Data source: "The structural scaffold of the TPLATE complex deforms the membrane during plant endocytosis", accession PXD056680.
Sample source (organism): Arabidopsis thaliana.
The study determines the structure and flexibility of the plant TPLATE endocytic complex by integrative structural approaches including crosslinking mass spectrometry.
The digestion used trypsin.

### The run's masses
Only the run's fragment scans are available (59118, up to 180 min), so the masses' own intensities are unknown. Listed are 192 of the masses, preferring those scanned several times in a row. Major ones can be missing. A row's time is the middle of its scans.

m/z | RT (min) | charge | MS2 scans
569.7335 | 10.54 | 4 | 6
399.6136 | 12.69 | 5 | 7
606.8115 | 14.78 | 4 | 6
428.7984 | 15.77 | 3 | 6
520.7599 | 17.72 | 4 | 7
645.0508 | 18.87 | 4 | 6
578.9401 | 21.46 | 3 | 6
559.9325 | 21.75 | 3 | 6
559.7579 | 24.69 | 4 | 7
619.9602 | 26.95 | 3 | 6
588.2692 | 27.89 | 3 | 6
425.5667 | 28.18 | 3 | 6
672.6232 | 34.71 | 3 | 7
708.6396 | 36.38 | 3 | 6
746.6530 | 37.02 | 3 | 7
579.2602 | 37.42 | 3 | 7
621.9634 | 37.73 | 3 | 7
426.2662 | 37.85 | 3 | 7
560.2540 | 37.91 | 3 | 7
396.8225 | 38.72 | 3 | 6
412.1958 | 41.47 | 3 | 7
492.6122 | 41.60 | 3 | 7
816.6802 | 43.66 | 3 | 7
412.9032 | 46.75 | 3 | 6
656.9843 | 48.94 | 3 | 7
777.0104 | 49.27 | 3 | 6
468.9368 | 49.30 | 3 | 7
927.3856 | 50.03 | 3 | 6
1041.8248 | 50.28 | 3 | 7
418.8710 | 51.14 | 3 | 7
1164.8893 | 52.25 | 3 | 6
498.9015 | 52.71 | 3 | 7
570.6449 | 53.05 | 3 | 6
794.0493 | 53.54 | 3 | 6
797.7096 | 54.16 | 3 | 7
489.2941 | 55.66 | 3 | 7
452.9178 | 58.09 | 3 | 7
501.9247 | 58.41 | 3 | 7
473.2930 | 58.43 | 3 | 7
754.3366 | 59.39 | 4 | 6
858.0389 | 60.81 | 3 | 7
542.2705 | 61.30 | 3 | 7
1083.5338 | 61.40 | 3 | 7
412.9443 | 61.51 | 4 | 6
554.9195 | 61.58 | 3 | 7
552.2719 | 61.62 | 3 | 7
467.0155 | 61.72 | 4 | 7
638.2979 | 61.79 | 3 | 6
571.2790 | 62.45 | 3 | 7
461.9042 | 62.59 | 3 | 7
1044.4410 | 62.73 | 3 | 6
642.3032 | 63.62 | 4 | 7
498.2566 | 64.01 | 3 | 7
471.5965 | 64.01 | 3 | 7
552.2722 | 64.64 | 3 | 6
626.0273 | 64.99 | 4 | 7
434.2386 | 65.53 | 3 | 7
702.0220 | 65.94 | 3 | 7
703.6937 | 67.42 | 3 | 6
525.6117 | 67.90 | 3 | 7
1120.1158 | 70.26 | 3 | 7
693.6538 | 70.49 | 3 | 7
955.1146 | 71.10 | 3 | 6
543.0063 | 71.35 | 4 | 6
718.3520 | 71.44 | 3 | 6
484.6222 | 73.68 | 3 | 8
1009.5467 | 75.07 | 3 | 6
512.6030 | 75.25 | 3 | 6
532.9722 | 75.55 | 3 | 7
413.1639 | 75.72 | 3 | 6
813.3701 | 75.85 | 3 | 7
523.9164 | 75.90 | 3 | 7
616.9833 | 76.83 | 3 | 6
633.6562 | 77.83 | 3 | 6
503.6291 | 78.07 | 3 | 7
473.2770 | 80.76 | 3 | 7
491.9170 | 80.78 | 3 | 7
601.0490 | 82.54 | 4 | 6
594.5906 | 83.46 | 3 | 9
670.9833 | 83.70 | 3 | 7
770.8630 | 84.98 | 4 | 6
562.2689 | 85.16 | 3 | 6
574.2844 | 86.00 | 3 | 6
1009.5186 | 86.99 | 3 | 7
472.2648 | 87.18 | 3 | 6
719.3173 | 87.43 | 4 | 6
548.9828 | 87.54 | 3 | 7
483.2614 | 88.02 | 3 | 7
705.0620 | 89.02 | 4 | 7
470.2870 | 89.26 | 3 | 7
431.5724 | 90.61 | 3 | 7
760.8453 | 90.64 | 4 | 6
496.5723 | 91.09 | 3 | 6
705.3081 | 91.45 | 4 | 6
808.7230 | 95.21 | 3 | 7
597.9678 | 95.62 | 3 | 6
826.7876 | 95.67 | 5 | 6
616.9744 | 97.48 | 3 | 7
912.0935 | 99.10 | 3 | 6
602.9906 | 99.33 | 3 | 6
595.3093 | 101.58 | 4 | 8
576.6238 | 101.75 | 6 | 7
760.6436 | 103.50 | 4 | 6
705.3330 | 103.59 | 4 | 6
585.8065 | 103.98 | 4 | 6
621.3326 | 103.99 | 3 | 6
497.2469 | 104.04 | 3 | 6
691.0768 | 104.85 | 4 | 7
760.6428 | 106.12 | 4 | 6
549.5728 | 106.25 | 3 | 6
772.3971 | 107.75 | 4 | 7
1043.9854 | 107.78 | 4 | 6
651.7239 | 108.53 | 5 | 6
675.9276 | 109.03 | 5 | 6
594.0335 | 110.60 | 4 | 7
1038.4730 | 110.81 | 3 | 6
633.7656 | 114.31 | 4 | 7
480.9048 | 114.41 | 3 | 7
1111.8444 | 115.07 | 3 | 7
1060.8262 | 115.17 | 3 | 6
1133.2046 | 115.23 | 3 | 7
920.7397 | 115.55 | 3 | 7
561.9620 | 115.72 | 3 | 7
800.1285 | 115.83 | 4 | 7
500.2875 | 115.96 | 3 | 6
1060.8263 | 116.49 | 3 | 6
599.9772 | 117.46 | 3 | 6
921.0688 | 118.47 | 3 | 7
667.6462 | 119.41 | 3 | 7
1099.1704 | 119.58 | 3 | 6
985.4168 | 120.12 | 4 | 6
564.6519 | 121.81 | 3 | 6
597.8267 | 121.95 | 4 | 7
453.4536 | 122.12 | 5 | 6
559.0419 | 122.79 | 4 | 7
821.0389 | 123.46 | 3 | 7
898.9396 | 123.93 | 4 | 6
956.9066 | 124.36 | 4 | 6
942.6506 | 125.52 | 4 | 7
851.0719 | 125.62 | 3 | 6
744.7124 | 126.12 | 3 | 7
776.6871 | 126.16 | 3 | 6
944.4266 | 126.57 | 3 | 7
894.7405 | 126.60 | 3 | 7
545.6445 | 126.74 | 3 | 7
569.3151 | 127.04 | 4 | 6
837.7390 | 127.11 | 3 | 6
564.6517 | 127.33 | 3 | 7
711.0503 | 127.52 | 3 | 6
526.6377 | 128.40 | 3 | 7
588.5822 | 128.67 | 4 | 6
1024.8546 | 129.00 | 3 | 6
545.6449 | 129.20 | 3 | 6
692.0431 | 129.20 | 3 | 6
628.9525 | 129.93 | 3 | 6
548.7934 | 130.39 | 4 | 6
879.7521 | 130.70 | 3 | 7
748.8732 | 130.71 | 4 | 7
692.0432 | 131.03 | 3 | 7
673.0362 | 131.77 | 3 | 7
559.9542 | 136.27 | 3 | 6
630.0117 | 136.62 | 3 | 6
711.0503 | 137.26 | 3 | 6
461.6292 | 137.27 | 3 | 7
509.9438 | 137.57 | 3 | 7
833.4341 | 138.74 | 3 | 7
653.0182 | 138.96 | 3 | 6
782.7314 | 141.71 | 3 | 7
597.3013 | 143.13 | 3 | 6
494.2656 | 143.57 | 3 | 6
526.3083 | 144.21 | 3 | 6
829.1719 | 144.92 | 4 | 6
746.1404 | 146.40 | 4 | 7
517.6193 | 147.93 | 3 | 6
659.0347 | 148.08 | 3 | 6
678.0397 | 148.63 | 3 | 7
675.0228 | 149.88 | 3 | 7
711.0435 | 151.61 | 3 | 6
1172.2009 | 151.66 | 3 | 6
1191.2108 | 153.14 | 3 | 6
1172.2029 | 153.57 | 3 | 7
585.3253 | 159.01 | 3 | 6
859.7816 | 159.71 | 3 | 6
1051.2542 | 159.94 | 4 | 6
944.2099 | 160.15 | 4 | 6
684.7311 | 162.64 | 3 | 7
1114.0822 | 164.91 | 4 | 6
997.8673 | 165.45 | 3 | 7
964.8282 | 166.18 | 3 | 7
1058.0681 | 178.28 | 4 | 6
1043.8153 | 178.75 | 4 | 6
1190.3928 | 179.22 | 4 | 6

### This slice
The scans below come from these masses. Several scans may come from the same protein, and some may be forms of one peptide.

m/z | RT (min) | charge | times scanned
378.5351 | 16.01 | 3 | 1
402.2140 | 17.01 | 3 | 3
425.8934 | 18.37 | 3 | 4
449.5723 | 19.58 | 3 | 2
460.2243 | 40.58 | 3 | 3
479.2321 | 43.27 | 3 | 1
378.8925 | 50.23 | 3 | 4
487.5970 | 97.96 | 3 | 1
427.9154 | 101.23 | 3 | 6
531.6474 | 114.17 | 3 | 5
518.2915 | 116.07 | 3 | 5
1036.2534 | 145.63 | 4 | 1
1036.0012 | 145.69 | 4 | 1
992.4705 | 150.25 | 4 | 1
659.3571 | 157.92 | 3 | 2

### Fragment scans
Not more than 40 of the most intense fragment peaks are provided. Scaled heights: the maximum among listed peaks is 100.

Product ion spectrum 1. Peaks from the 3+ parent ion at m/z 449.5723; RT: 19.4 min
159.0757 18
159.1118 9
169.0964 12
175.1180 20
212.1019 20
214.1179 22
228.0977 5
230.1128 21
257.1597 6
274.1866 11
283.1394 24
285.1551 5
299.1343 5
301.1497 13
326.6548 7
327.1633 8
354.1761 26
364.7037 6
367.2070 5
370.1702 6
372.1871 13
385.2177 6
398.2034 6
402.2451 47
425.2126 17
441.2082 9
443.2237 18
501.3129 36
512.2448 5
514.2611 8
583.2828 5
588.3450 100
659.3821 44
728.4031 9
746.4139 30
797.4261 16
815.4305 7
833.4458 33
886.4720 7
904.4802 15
Peak labels: {"175.12": "y1 +R", "274.19": "y2 +V", "402.25": "y3 +Q", "501.31": "y4 +V", "588.35": "y5 +S", "659.38": "y6 +A", "746.41": "y7 +S", "833.45": "y8 +S", "904.48": "y9 +A", "214.12": "b3 +AAA", "285.16": "b4 +A", "372.19": "b5 +S", "443.22": "b6 +A", "514.26": "b7 +A", "257.16": "y2-NH3", "385.22": "y3-NH3", "728.40": "y7-H2O", "364.70": "y7-H2O++", "815.43": "y8-H2O", "886.47": "y9-H2O", "354.18": "b5-H2O", "425.21": "b6-H2O", "583.28": "b8-H2O", "159.08": "int(AS)", "212.10": "int(AAS-H2O)", "230.11": "int(AAS)", "301.15": "int(AAAS)"}
Call: AAAASAASSASVQVR 99%

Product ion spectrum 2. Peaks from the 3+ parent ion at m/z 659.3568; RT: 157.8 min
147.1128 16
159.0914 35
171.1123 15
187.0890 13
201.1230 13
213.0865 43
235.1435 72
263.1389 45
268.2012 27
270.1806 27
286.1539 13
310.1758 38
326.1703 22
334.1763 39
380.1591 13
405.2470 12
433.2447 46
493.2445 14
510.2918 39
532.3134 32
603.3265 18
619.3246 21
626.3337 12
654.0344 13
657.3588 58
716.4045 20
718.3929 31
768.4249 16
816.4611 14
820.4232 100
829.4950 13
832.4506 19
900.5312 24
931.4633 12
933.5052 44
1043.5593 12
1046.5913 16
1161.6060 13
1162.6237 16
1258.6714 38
Peak labels: {"147.11": "y1 +K", "310.18": "y2 +Y", "510.29": "y4 +SI", "657.36": "y5 +F", "820.42": "y6 +Y", "933.51": "y7 +L", "1046.59": "y8 +I", "1258.67": "y10 +PD", "263.14": "b2 +YV", "334.18": "b3 +A", "433.24": "b4 +V", "532.31": "b5 +V", "718.39": "b6 +W", "1043.56": "b9 +PDI", "405.25": "y3-H2O", "235.14": "a2", "171.11": "int(VA)", "201.12": "int(SI)", "213.09": "int(PD)", "270.18": "int(VAV)", "286.15": "int(VW)", "326.17": "int(PDI)", "159.09": "W immonium"}
Call: YVAVVWPDILYFSIYK 99%

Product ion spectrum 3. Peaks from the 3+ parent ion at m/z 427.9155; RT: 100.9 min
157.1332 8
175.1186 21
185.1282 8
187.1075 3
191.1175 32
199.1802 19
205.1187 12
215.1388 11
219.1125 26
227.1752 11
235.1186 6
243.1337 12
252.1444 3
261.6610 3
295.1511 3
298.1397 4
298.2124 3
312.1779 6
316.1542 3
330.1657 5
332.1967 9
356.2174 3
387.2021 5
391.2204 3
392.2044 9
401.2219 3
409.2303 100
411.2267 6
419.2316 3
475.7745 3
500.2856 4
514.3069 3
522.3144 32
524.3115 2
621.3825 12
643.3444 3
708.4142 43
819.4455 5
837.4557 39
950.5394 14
Peak labels: {"175.12": "y1 +R", "312.18": "y2 +H", "409.23": "y3 +P", "205.12": "y3++", "522.31": "y4 +L", "261.66": "y4++", "621.38": "y5 +V", "708.41": "y6 +S", "837.46": "y7 +E", "419.23": "y7++", "950.54": "y8 +L", "475.77": "y8++", "219.11": "b2 +FA", "332.20": "b3 +I", "295.15": "y2-NH3", "391.22": "y3-H2O", "392.20": "y3-NH3", "819.45": "y7-H2O", "643.34": "b6-H2O", "191.12": "a2", "157.13": "int(AI-CO)", "185.13": "int(AI)", "187.11": "int(SV)", "199.18": "int(IL-CO)", "215.14": "int(LE-CO)", "227.18": "int(IL)", "235.12": "int(PH)", "243.13": "int(LE)", "298.21": "int(AIL)", "330.17": "int(LES)", "356.22": "int(ILE)"}
Call: FAILESVLPHR 99%

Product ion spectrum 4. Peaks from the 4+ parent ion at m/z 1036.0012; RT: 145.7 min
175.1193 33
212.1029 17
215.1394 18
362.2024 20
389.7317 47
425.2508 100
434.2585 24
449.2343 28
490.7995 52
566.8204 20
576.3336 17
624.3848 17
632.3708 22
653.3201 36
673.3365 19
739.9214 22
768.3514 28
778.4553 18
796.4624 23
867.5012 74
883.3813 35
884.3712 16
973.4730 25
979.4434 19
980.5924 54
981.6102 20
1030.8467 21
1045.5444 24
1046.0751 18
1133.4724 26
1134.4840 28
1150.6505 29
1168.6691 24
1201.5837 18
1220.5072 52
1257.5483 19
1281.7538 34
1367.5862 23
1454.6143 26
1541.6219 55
Peak labels: {"362.20": "y3 +SQK", "449.23": "y4 +S", "653.32": "y6 +GF", "768.35": "y7 +D", "883.38": "y8 +D", "1133.47": "y10 +SY", "1220.51": "y11 +S", "1367.59": "y12 +F", "1454.61": "y13 +S", "1541.62": "y14 +S", "1257.55": "y24++", "624.38": "b6", "796.46": "b8 +AT", "867.50": "b9 +A", "434.26": "b9++", "980.59": "b10 +I", "490.80": "b10++", "1168.67": "b12 +ST", "1281.75": "b13 +I", "778.46": "b8-H2O", "389.73": "b8-H2O++", "425.25": "b9-H2O++", "1150.65": "b12-H2O", "576.33": "b12-NH3++", "632.37": "b13-H2O++", "739.92": "b15-H2O++", "215.14": "int(TI)", "1134.48": "y10 isotope"}
Call: RISPVAATAISTIQSMPLSGFGNSNVSSFSSYDDGFSSQK 90%

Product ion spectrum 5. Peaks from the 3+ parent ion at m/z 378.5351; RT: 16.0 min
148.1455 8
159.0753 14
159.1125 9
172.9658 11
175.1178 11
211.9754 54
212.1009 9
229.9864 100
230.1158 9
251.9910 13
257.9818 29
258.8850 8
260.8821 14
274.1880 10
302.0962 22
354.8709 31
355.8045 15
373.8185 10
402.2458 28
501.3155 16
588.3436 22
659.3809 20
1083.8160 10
Compared with scan 1, this peptide measures about 213.11 Da lighter. Recurring here: scan 1's y1, y2, y3, y4, y5 and y6. Moved by the same mass: scan 1's b5 to 159.08 (b2 here), b6 to 230.12 (b3 here).
Peak labels: {"175.12": "y1 +R", "274.19": "y2 +V", "402.25": "y3 +Q", "501.32": "y4 +V", "588.34": "y5 +S", "659.38": "y6 +A", "159.08": "b2 +AS", "230.12": "b3 +A", "212.10": "b3-H2O"}
Call: ASAASSASVQVR 99%

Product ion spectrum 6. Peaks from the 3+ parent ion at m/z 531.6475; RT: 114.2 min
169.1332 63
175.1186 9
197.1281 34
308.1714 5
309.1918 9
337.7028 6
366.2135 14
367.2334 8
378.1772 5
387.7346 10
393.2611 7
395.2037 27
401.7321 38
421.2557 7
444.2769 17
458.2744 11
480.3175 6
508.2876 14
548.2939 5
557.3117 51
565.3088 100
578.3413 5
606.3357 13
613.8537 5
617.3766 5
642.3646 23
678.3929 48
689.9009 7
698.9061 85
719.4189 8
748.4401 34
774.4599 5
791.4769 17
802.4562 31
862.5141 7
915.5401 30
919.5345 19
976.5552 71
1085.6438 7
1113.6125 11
Peak labels: {"175.12": "y1 +R", "395.20": "y3 +GY", "508.29": "y4 +I", "565.31": "y5 +G", "678.39": "y6 +L", "791.48": "y7 +L", "862.51": "y8 +A", "919.53": "y9 +G", "976.56": "y10 +G", "1113.61": "y11 +H", "557.31": "y11++", "613.85": "y12++ +L", "642.36": "y13++ +G", "698.91": "y14++ +I", "748.44": "y15++ +V", "197.13": "b2 +PV", "367.23": "b4 +IG", "480.32": "b5 +L", "617.38": "b6 +H", "309.19": "b6++", "337.70": "b7++ +G", "366.21": "b8++ +G", "802.46": "b9 +A", "401.73": "b9++", "915.54": "b10 +L", "458.27": "b10++", "1085.64": "b12 +LG", "378.18": "y3-NH3", "169.13": "a2", "774.46": "a9", "308.17": "int(GLH)", "421.26": "int(IGLH)"}
Call: PVIGLHGGALLGIGYR 99%

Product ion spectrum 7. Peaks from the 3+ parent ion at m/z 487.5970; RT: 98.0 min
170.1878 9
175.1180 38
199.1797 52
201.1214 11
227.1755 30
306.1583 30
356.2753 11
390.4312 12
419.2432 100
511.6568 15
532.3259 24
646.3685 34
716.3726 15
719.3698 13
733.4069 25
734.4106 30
Peak labels: {"175.12": "y1 +R", "306.16": "y2 +M", "419.24": "y3 +L", "532.33": "y4 +I", "646.37": "y5 +N", "733.41": "y6 +S", "227.18": "b2 +IL", "716.37": "y6-NH3", "199.18": "a2"}
Call: ILLDDGTSNILMR 99%

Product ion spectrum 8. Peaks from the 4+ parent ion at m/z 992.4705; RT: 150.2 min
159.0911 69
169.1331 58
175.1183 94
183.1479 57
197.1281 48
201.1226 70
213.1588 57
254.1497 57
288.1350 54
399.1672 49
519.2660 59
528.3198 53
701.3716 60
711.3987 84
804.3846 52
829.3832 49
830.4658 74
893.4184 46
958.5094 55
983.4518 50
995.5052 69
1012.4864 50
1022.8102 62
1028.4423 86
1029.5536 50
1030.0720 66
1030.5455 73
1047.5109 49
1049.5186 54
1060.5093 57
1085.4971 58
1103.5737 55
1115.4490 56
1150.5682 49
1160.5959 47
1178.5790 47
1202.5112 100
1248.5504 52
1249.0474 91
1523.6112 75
Peak labels: {"1028.44": "y9", "1115.45": "y10 +S", "1202.51": "y11 +S", "1523.61": "y14 +SSF", "1248.55": "y24++", "201.12": "b2 +IS", "711.40": "b8", "1249.05": "y24++ isotope"}
Call: ISPVAATAISTIQSMPLSGFGNSNVSSFSSYD[Dehydrated]DGFSSQK 15%; else ISPVAATAISTIQSMPLSGFGNSNVSSFSSYDD[Dehydrated]GFSSQK 10%; else ISPVAATAISTIQSMPLSGFGNSNVSSFSSYDDGFS[Dehydrated]SQK 5%; else ISPVAATAISTIQSMPLSGFGNSNVSSFSSYDDGFSS[Dehydrated]QK 5%

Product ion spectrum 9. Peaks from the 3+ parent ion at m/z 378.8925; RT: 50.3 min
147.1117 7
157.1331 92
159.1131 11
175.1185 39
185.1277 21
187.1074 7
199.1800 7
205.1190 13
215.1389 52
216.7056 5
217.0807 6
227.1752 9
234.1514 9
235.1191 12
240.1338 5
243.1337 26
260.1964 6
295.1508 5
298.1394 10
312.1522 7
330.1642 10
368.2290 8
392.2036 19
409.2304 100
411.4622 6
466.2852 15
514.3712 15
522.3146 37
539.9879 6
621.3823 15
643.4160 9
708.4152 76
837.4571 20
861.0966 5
Compared with scan 3, the neutral mass is about 147.07 Da lighter. Recurring here: that scan's y1, y3, y3++, y4, y5, y6 and y7. Shifted by that mass: scan 3's b3 to 185.13 (b2 here).
Peak labels: {"175.12": "y1 +R", "409.23": "y3 +PH", "205.12": "y3++", "522.31": "y4 +L", "621.38": "y5 +V", "708.42": "y6 +S", "837.46": "y7 +E", "185.13": "b2 +AI", "295.15": "y2-NH3", "392.20": "y3-NH3", "157.13": "a2", "159.11": "int(SV-CO)", "187.11": "int(SV)", "199.18": "int(IL-CO)", "215.14": "int(LE-CO)", "217.08": "int(ES)", "227.18": "int(IL)", "235.12": "int(PH)", "243.13": "int(LE)", "330.16": "int(LES)"}
Call: AILESVLPHR 99%

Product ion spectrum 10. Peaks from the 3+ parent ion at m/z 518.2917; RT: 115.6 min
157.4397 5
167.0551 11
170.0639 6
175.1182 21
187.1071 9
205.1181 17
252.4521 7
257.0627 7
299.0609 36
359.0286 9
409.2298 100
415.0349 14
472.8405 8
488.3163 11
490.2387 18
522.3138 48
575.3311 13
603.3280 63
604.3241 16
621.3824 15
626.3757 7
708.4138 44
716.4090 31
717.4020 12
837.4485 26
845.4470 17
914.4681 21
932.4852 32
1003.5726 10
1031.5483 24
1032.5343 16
Relative to scan 3, this peptide measures about 271.13 Da heavier. Recurring here: that scan's y1, y3, y3++, y4, y5, y6 and y7. Shifted by that mass: that scan's b2 to 490.24 (b4 here), b3 to 603.33 (b5 here).
Peak labels: {"175.12": "y1 +R", "409.23": "y3 +PH", "205.12": "y3++", "522.31": "y4 +L", "621.38": "y5 +V", "708.41": "y6 +S", "837.45": "y7 +E", "490.24": "b4", "603.33": "b5 +I", "716.41": "b6 +L", "845.45": "b7 +E", "932.49": "b8 +S", "1031.55": "b9 +V", "914.47": "b8-H2O", "575.33": "a5", "187.11": "int(SV)"}
Call: DRFAILESVLPHR 99%

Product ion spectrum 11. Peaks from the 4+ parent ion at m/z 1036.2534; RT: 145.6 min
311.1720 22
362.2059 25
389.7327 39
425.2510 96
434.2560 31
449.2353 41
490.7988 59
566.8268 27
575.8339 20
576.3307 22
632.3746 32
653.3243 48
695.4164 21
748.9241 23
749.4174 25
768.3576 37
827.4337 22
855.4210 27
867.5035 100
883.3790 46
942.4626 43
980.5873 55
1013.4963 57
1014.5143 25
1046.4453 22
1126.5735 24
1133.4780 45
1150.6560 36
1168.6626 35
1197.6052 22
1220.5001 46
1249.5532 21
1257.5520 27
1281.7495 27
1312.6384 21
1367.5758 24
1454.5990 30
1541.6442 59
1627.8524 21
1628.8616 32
Peak labels: {"362.21": "y3 +SQK", "449.24": "y4 +S", "653.32": "y6 +GF", "768.36": "y7 +D", "883.38": "y8 +D", "1046.45": "y9 +Y", "1133.48": "y10 +S", "1220.50": "y11 +S", "1367.58": "y12 +F", "1454.60": "y13 +S", "1541.64": "y14 +S", "1257.55": "y24++", "695.42": "b7", "867.50": "b9 +TA", "434.26": "b9++", "980.59": "b10 +I", "490.80": "b10++", "1168.66": "b12 +ST", "1281.75": "b13 +I", "748.92": "b15++ +QS", "1627.85": "b16 +M", "389.73": "b8-H2O++", "425.25": "b9-H2O++", "1150.66": "b12-H2O", "575.83": "b12-H2O++", "576.33": "b12-NH3++", "632.37": "b13-H2O++", "1628.86": "b16 isotope"}
Call: RISPVAATAISTIQSMPLSGFGNSNVSSFSSYDDGFSSQK at M+1 85%

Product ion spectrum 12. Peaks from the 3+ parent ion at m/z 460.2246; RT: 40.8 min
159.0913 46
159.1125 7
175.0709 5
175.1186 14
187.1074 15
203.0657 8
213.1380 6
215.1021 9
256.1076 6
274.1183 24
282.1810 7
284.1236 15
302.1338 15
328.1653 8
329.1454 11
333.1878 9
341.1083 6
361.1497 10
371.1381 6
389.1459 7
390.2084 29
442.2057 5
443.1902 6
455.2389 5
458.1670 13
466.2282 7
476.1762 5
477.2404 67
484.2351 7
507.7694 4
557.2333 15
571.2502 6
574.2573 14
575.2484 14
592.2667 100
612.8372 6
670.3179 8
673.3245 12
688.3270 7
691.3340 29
Peak labels: {"175.12": "y1 +R", "333.19": "y3 +SA", "390.21": "y4 +G", "477.24": "y5 +S", "592.27": "y6 +D", "691.33": "y7 +V", "187.11": "b2 +VS", "302.13": "b3 +D", "575.25": "b5 +WS", "688.33": "b6 +I", "574.26": "y6-H2O", "673.32": "y7-H2O", "284.12": "b3-H2O", "557.23": "b5-H2O", "670.32": "b6-H2O", "159.11": "a2", "175.07": "int(SD-CO)", "203.07": "int(SD)", "215.10": "int(VD)", "256.11": "int(WS-H2O)", "274.12": "int(WS)", "389.15": "int(SDW)", "476.18": "int(SDWS)", "159.09": "W immonium"}
Call: VSDWSIVDSGSAR 99%

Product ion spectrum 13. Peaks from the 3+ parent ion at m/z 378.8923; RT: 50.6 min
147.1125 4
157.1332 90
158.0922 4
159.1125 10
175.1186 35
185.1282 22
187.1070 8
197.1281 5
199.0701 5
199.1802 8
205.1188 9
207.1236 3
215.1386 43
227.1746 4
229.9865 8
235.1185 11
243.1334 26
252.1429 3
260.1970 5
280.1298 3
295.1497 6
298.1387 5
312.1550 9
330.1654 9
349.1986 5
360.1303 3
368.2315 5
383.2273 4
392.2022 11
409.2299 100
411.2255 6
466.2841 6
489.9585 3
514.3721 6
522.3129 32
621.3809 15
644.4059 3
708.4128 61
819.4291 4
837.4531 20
The same precursor as scan 9 and at about the same time. Shared peaks include that scan's b2, y1, y3, y3++, y4, y5, y6 and y7.
Peak labels: {"175.12": "y1 +R", "409.23": "y3 +PH", "205.12": "y3++", "522.31": "y4 +L", "621.38": "y5 +V", "708.41": "y6 +S", "837.45": "y7 +E", "185.13": "b2 +AI", "158.09": "y1-NH3", "295.15": "y2-NH3", "392.20": "y3-NH3", "157.13": "a2", "159.11": "int(SV-CO)", "187.11": "int(SV)", "199.18": "int(IL-CO)", "207.12": "int(PH-CO)", "215.14": "int(LE-CO)", "227.17": "int(IL)", "235.12": "int(PH)", "243.13": "int(LE)", "312.16": "int(LES-H2O)", "330.17": "int(LES)"}
Call: AILESVLPHR 99%

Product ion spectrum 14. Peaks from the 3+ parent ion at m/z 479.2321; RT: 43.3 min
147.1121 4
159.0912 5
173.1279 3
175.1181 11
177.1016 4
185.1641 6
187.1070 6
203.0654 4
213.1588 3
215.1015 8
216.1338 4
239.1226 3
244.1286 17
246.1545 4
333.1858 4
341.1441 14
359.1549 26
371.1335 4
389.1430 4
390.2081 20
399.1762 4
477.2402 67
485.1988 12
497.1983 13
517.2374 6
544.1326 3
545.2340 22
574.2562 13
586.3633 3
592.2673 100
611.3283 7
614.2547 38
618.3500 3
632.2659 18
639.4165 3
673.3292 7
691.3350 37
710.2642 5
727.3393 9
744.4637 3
Compared with scan 12, this peptide measures about 57.02 Da heavier. Shared peaks include that scan's y1, y3, y4, y5, y6 and y7. Shifted by that mass: that scan's b2 to 244.13, b3 to 359.15, b5 to 632.27.
Peak labels: {"175.12": "y1 +R", "246.15": "y2 +A", "333.19": "y3 +S", "390.21": "y4 +G", "477.24": "y5 +S", "239.12": "y5++", "592.27": "y6 +D", "691.34": "y7 +V", "244.13": "b2 +[Carbamidomethyl]-VS", "359.15": "b3 +D", "545.23": "b4 +W", "632.27": "b5 +S", "574.26": "y6-H2O", "673.33": "y7-H2O", "341.14": "b3-H2O", "614.25": "b5-H2O", "727.34": "b6-H2O", "216.13": "a2", "517.24": "a4", "185.16": "int(IV-CO)", "187.11": "int(VD-CO)", "203.07": "int(SD)", "213.16": "int(IV)", "215.10": "int(VD)", "371.13": "int(SDW-H2O)", "389.14": "int(SDW)", "159.09": "W immonium"}
Call: [Carbamidomethyl]-VSDWSIVDSGSAR 70%

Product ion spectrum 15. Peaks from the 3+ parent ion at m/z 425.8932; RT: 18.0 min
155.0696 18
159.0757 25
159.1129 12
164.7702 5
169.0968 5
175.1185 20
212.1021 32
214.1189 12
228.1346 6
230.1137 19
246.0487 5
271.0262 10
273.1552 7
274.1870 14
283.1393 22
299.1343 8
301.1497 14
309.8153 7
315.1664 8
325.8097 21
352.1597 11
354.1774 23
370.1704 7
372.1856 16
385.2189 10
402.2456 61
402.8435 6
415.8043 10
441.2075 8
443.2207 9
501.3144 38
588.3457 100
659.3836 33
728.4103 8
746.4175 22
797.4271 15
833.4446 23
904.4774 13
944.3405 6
Compared with scan 1, the neutral mass is about 71.04 Da lighter. The peaks in common include scan 1's y2, y3, y4, y5, y6, y7, y8 and y9. Moved by the same mass: that scan's b5 to 301.15 (b4 here), b6 to 372.19 (b5 here), b7 to 443.22 (b6 here).
Peak labels: {"175.12": "y1 +R", "274.19": "y2 +V", "402.25": "y3 +Q", "501.31": "y4 +V", "588.35": "y5 +S", "659.38": "y6 +A", "746.42": "y7 +S", "833.44": "y8 +S", "904.48": "y9 +A", "214.12": "b3 +AAA", "301.15": "b4 +S", "372.19": "b5 +A", "443.22": "b6 +A", "385.22": "y3-NH3", "728.41": "y7-H2O", "283.14": "b4-H2O", "354.18": "b5-H2O", "273.16": "a4", "159.08": "int(AS)", "212.10": "int(AAS-H2O)", "228.13": "int(VQ)", "230.11": "int(AAS)", "315.17": "int(SVQ)"}
Call: AAASAASSASVQVR 99%

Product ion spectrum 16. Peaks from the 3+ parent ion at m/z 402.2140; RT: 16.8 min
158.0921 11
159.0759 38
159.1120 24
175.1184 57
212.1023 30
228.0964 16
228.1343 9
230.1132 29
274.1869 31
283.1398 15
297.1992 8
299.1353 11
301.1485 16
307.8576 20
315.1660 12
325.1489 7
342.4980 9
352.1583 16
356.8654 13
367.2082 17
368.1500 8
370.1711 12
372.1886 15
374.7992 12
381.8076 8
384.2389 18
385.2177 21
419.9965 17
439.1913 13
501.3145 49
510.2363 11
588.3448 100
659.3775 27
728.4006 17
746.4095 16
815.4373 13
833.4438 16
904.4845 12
Compared with scan 5, this peptide measures about 71.04 Da heavier. The peaks in common include that scan's y1, y2, y4, y5 and y6. Shifted by that mass: scan 5's b2 to 230.11 (b3 here), b3 to 301.15 (b4 here).
Peak labels: {"175.12": "y1 +R", "274.19": "y2 +V", "501.31": "y4 +VQ", "588.34": "y5 +S", "659.38": "y6 +A", "746.41": "y7 +S", "833.44": "y8 +S", "904.48": "y9 +A", "230.11": "b3 +AAS", "301.15": "b4 +A", "372.19": "b5 +A", "158.09": "y1-NH3", "385.22": "y3-NH3", "728.40": "y7-H2O", "815.44": "y8-H2O", "212.10": "b3-H2O", "283.14": "b4-H2O", "159.08": "int(AS)", "228.13": "int(VQ)", "315.17": "int(SVQ)"}
Call: AASAASSASVQVR 99%

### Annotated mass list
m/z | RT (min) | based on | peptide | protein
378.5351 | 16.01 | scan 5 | ASAASSASVQVR | TWD40-2
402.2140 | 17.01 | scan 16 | AASAASSASVQVR | TWD40-2
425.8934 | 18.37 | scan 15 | AAASAASSASVQVR | TWD40-2
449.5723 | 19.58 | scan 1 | AAAASAASSASVQVR | TWD40-2
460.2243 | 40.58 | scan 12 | VSDWSIVDSGSAR | TWD40-2
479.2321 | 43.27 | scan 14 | [Carbamidomethyl]-VSDWSIVDSGSAR (uncertain) | TWD40-2, if the peptide is right
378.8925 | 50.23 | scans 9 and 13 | AILESVLPHR | TWD40-2
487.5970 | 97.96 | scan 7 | ILLDDGTSNILMR | TWD40-2
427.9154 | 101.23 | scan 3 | FAILESVLPHR | TWD40-2
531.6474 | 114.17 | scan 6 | PVIGLHGGALLGIGYR | TWD40-2
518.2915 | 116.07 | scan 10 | DRFAILESVLPHR | TWD40-2
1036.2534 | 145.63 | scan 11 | RISPVAATAISTIQSMPLSGFGNSNVSSFSSYDDGFSSQK at M+1 | TWD40-2
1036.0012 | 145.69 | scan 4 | RISPVAATAISTIQSMPLSGFGNSNVSSFSSYDDGFSSQK | TWD40-2
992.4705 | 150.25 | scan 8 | ISPVAATAISTIQSMPLSGFGNSNVSSFSSYD[Dehydrated]DGFSSQK (only a guess) | TWD40-2, if the peptide is right
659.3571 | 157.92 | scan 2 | YVAVVWPDILYFSIYK | TWD40-2

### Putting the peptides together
- Scans 1, 2, 3, 4, 5, 6, 7, 9, 10, 11, 12, 13, 15 and 16: 12 peptides of Transducin/WD40 repeat-like superfamily protein (TWD40-2, F4KIH8). These scans cover residues 492-520, 529-541, 565-592, 600-615 and 619-658 of its 1377 residues. Scans 8 and 14 may belong here too.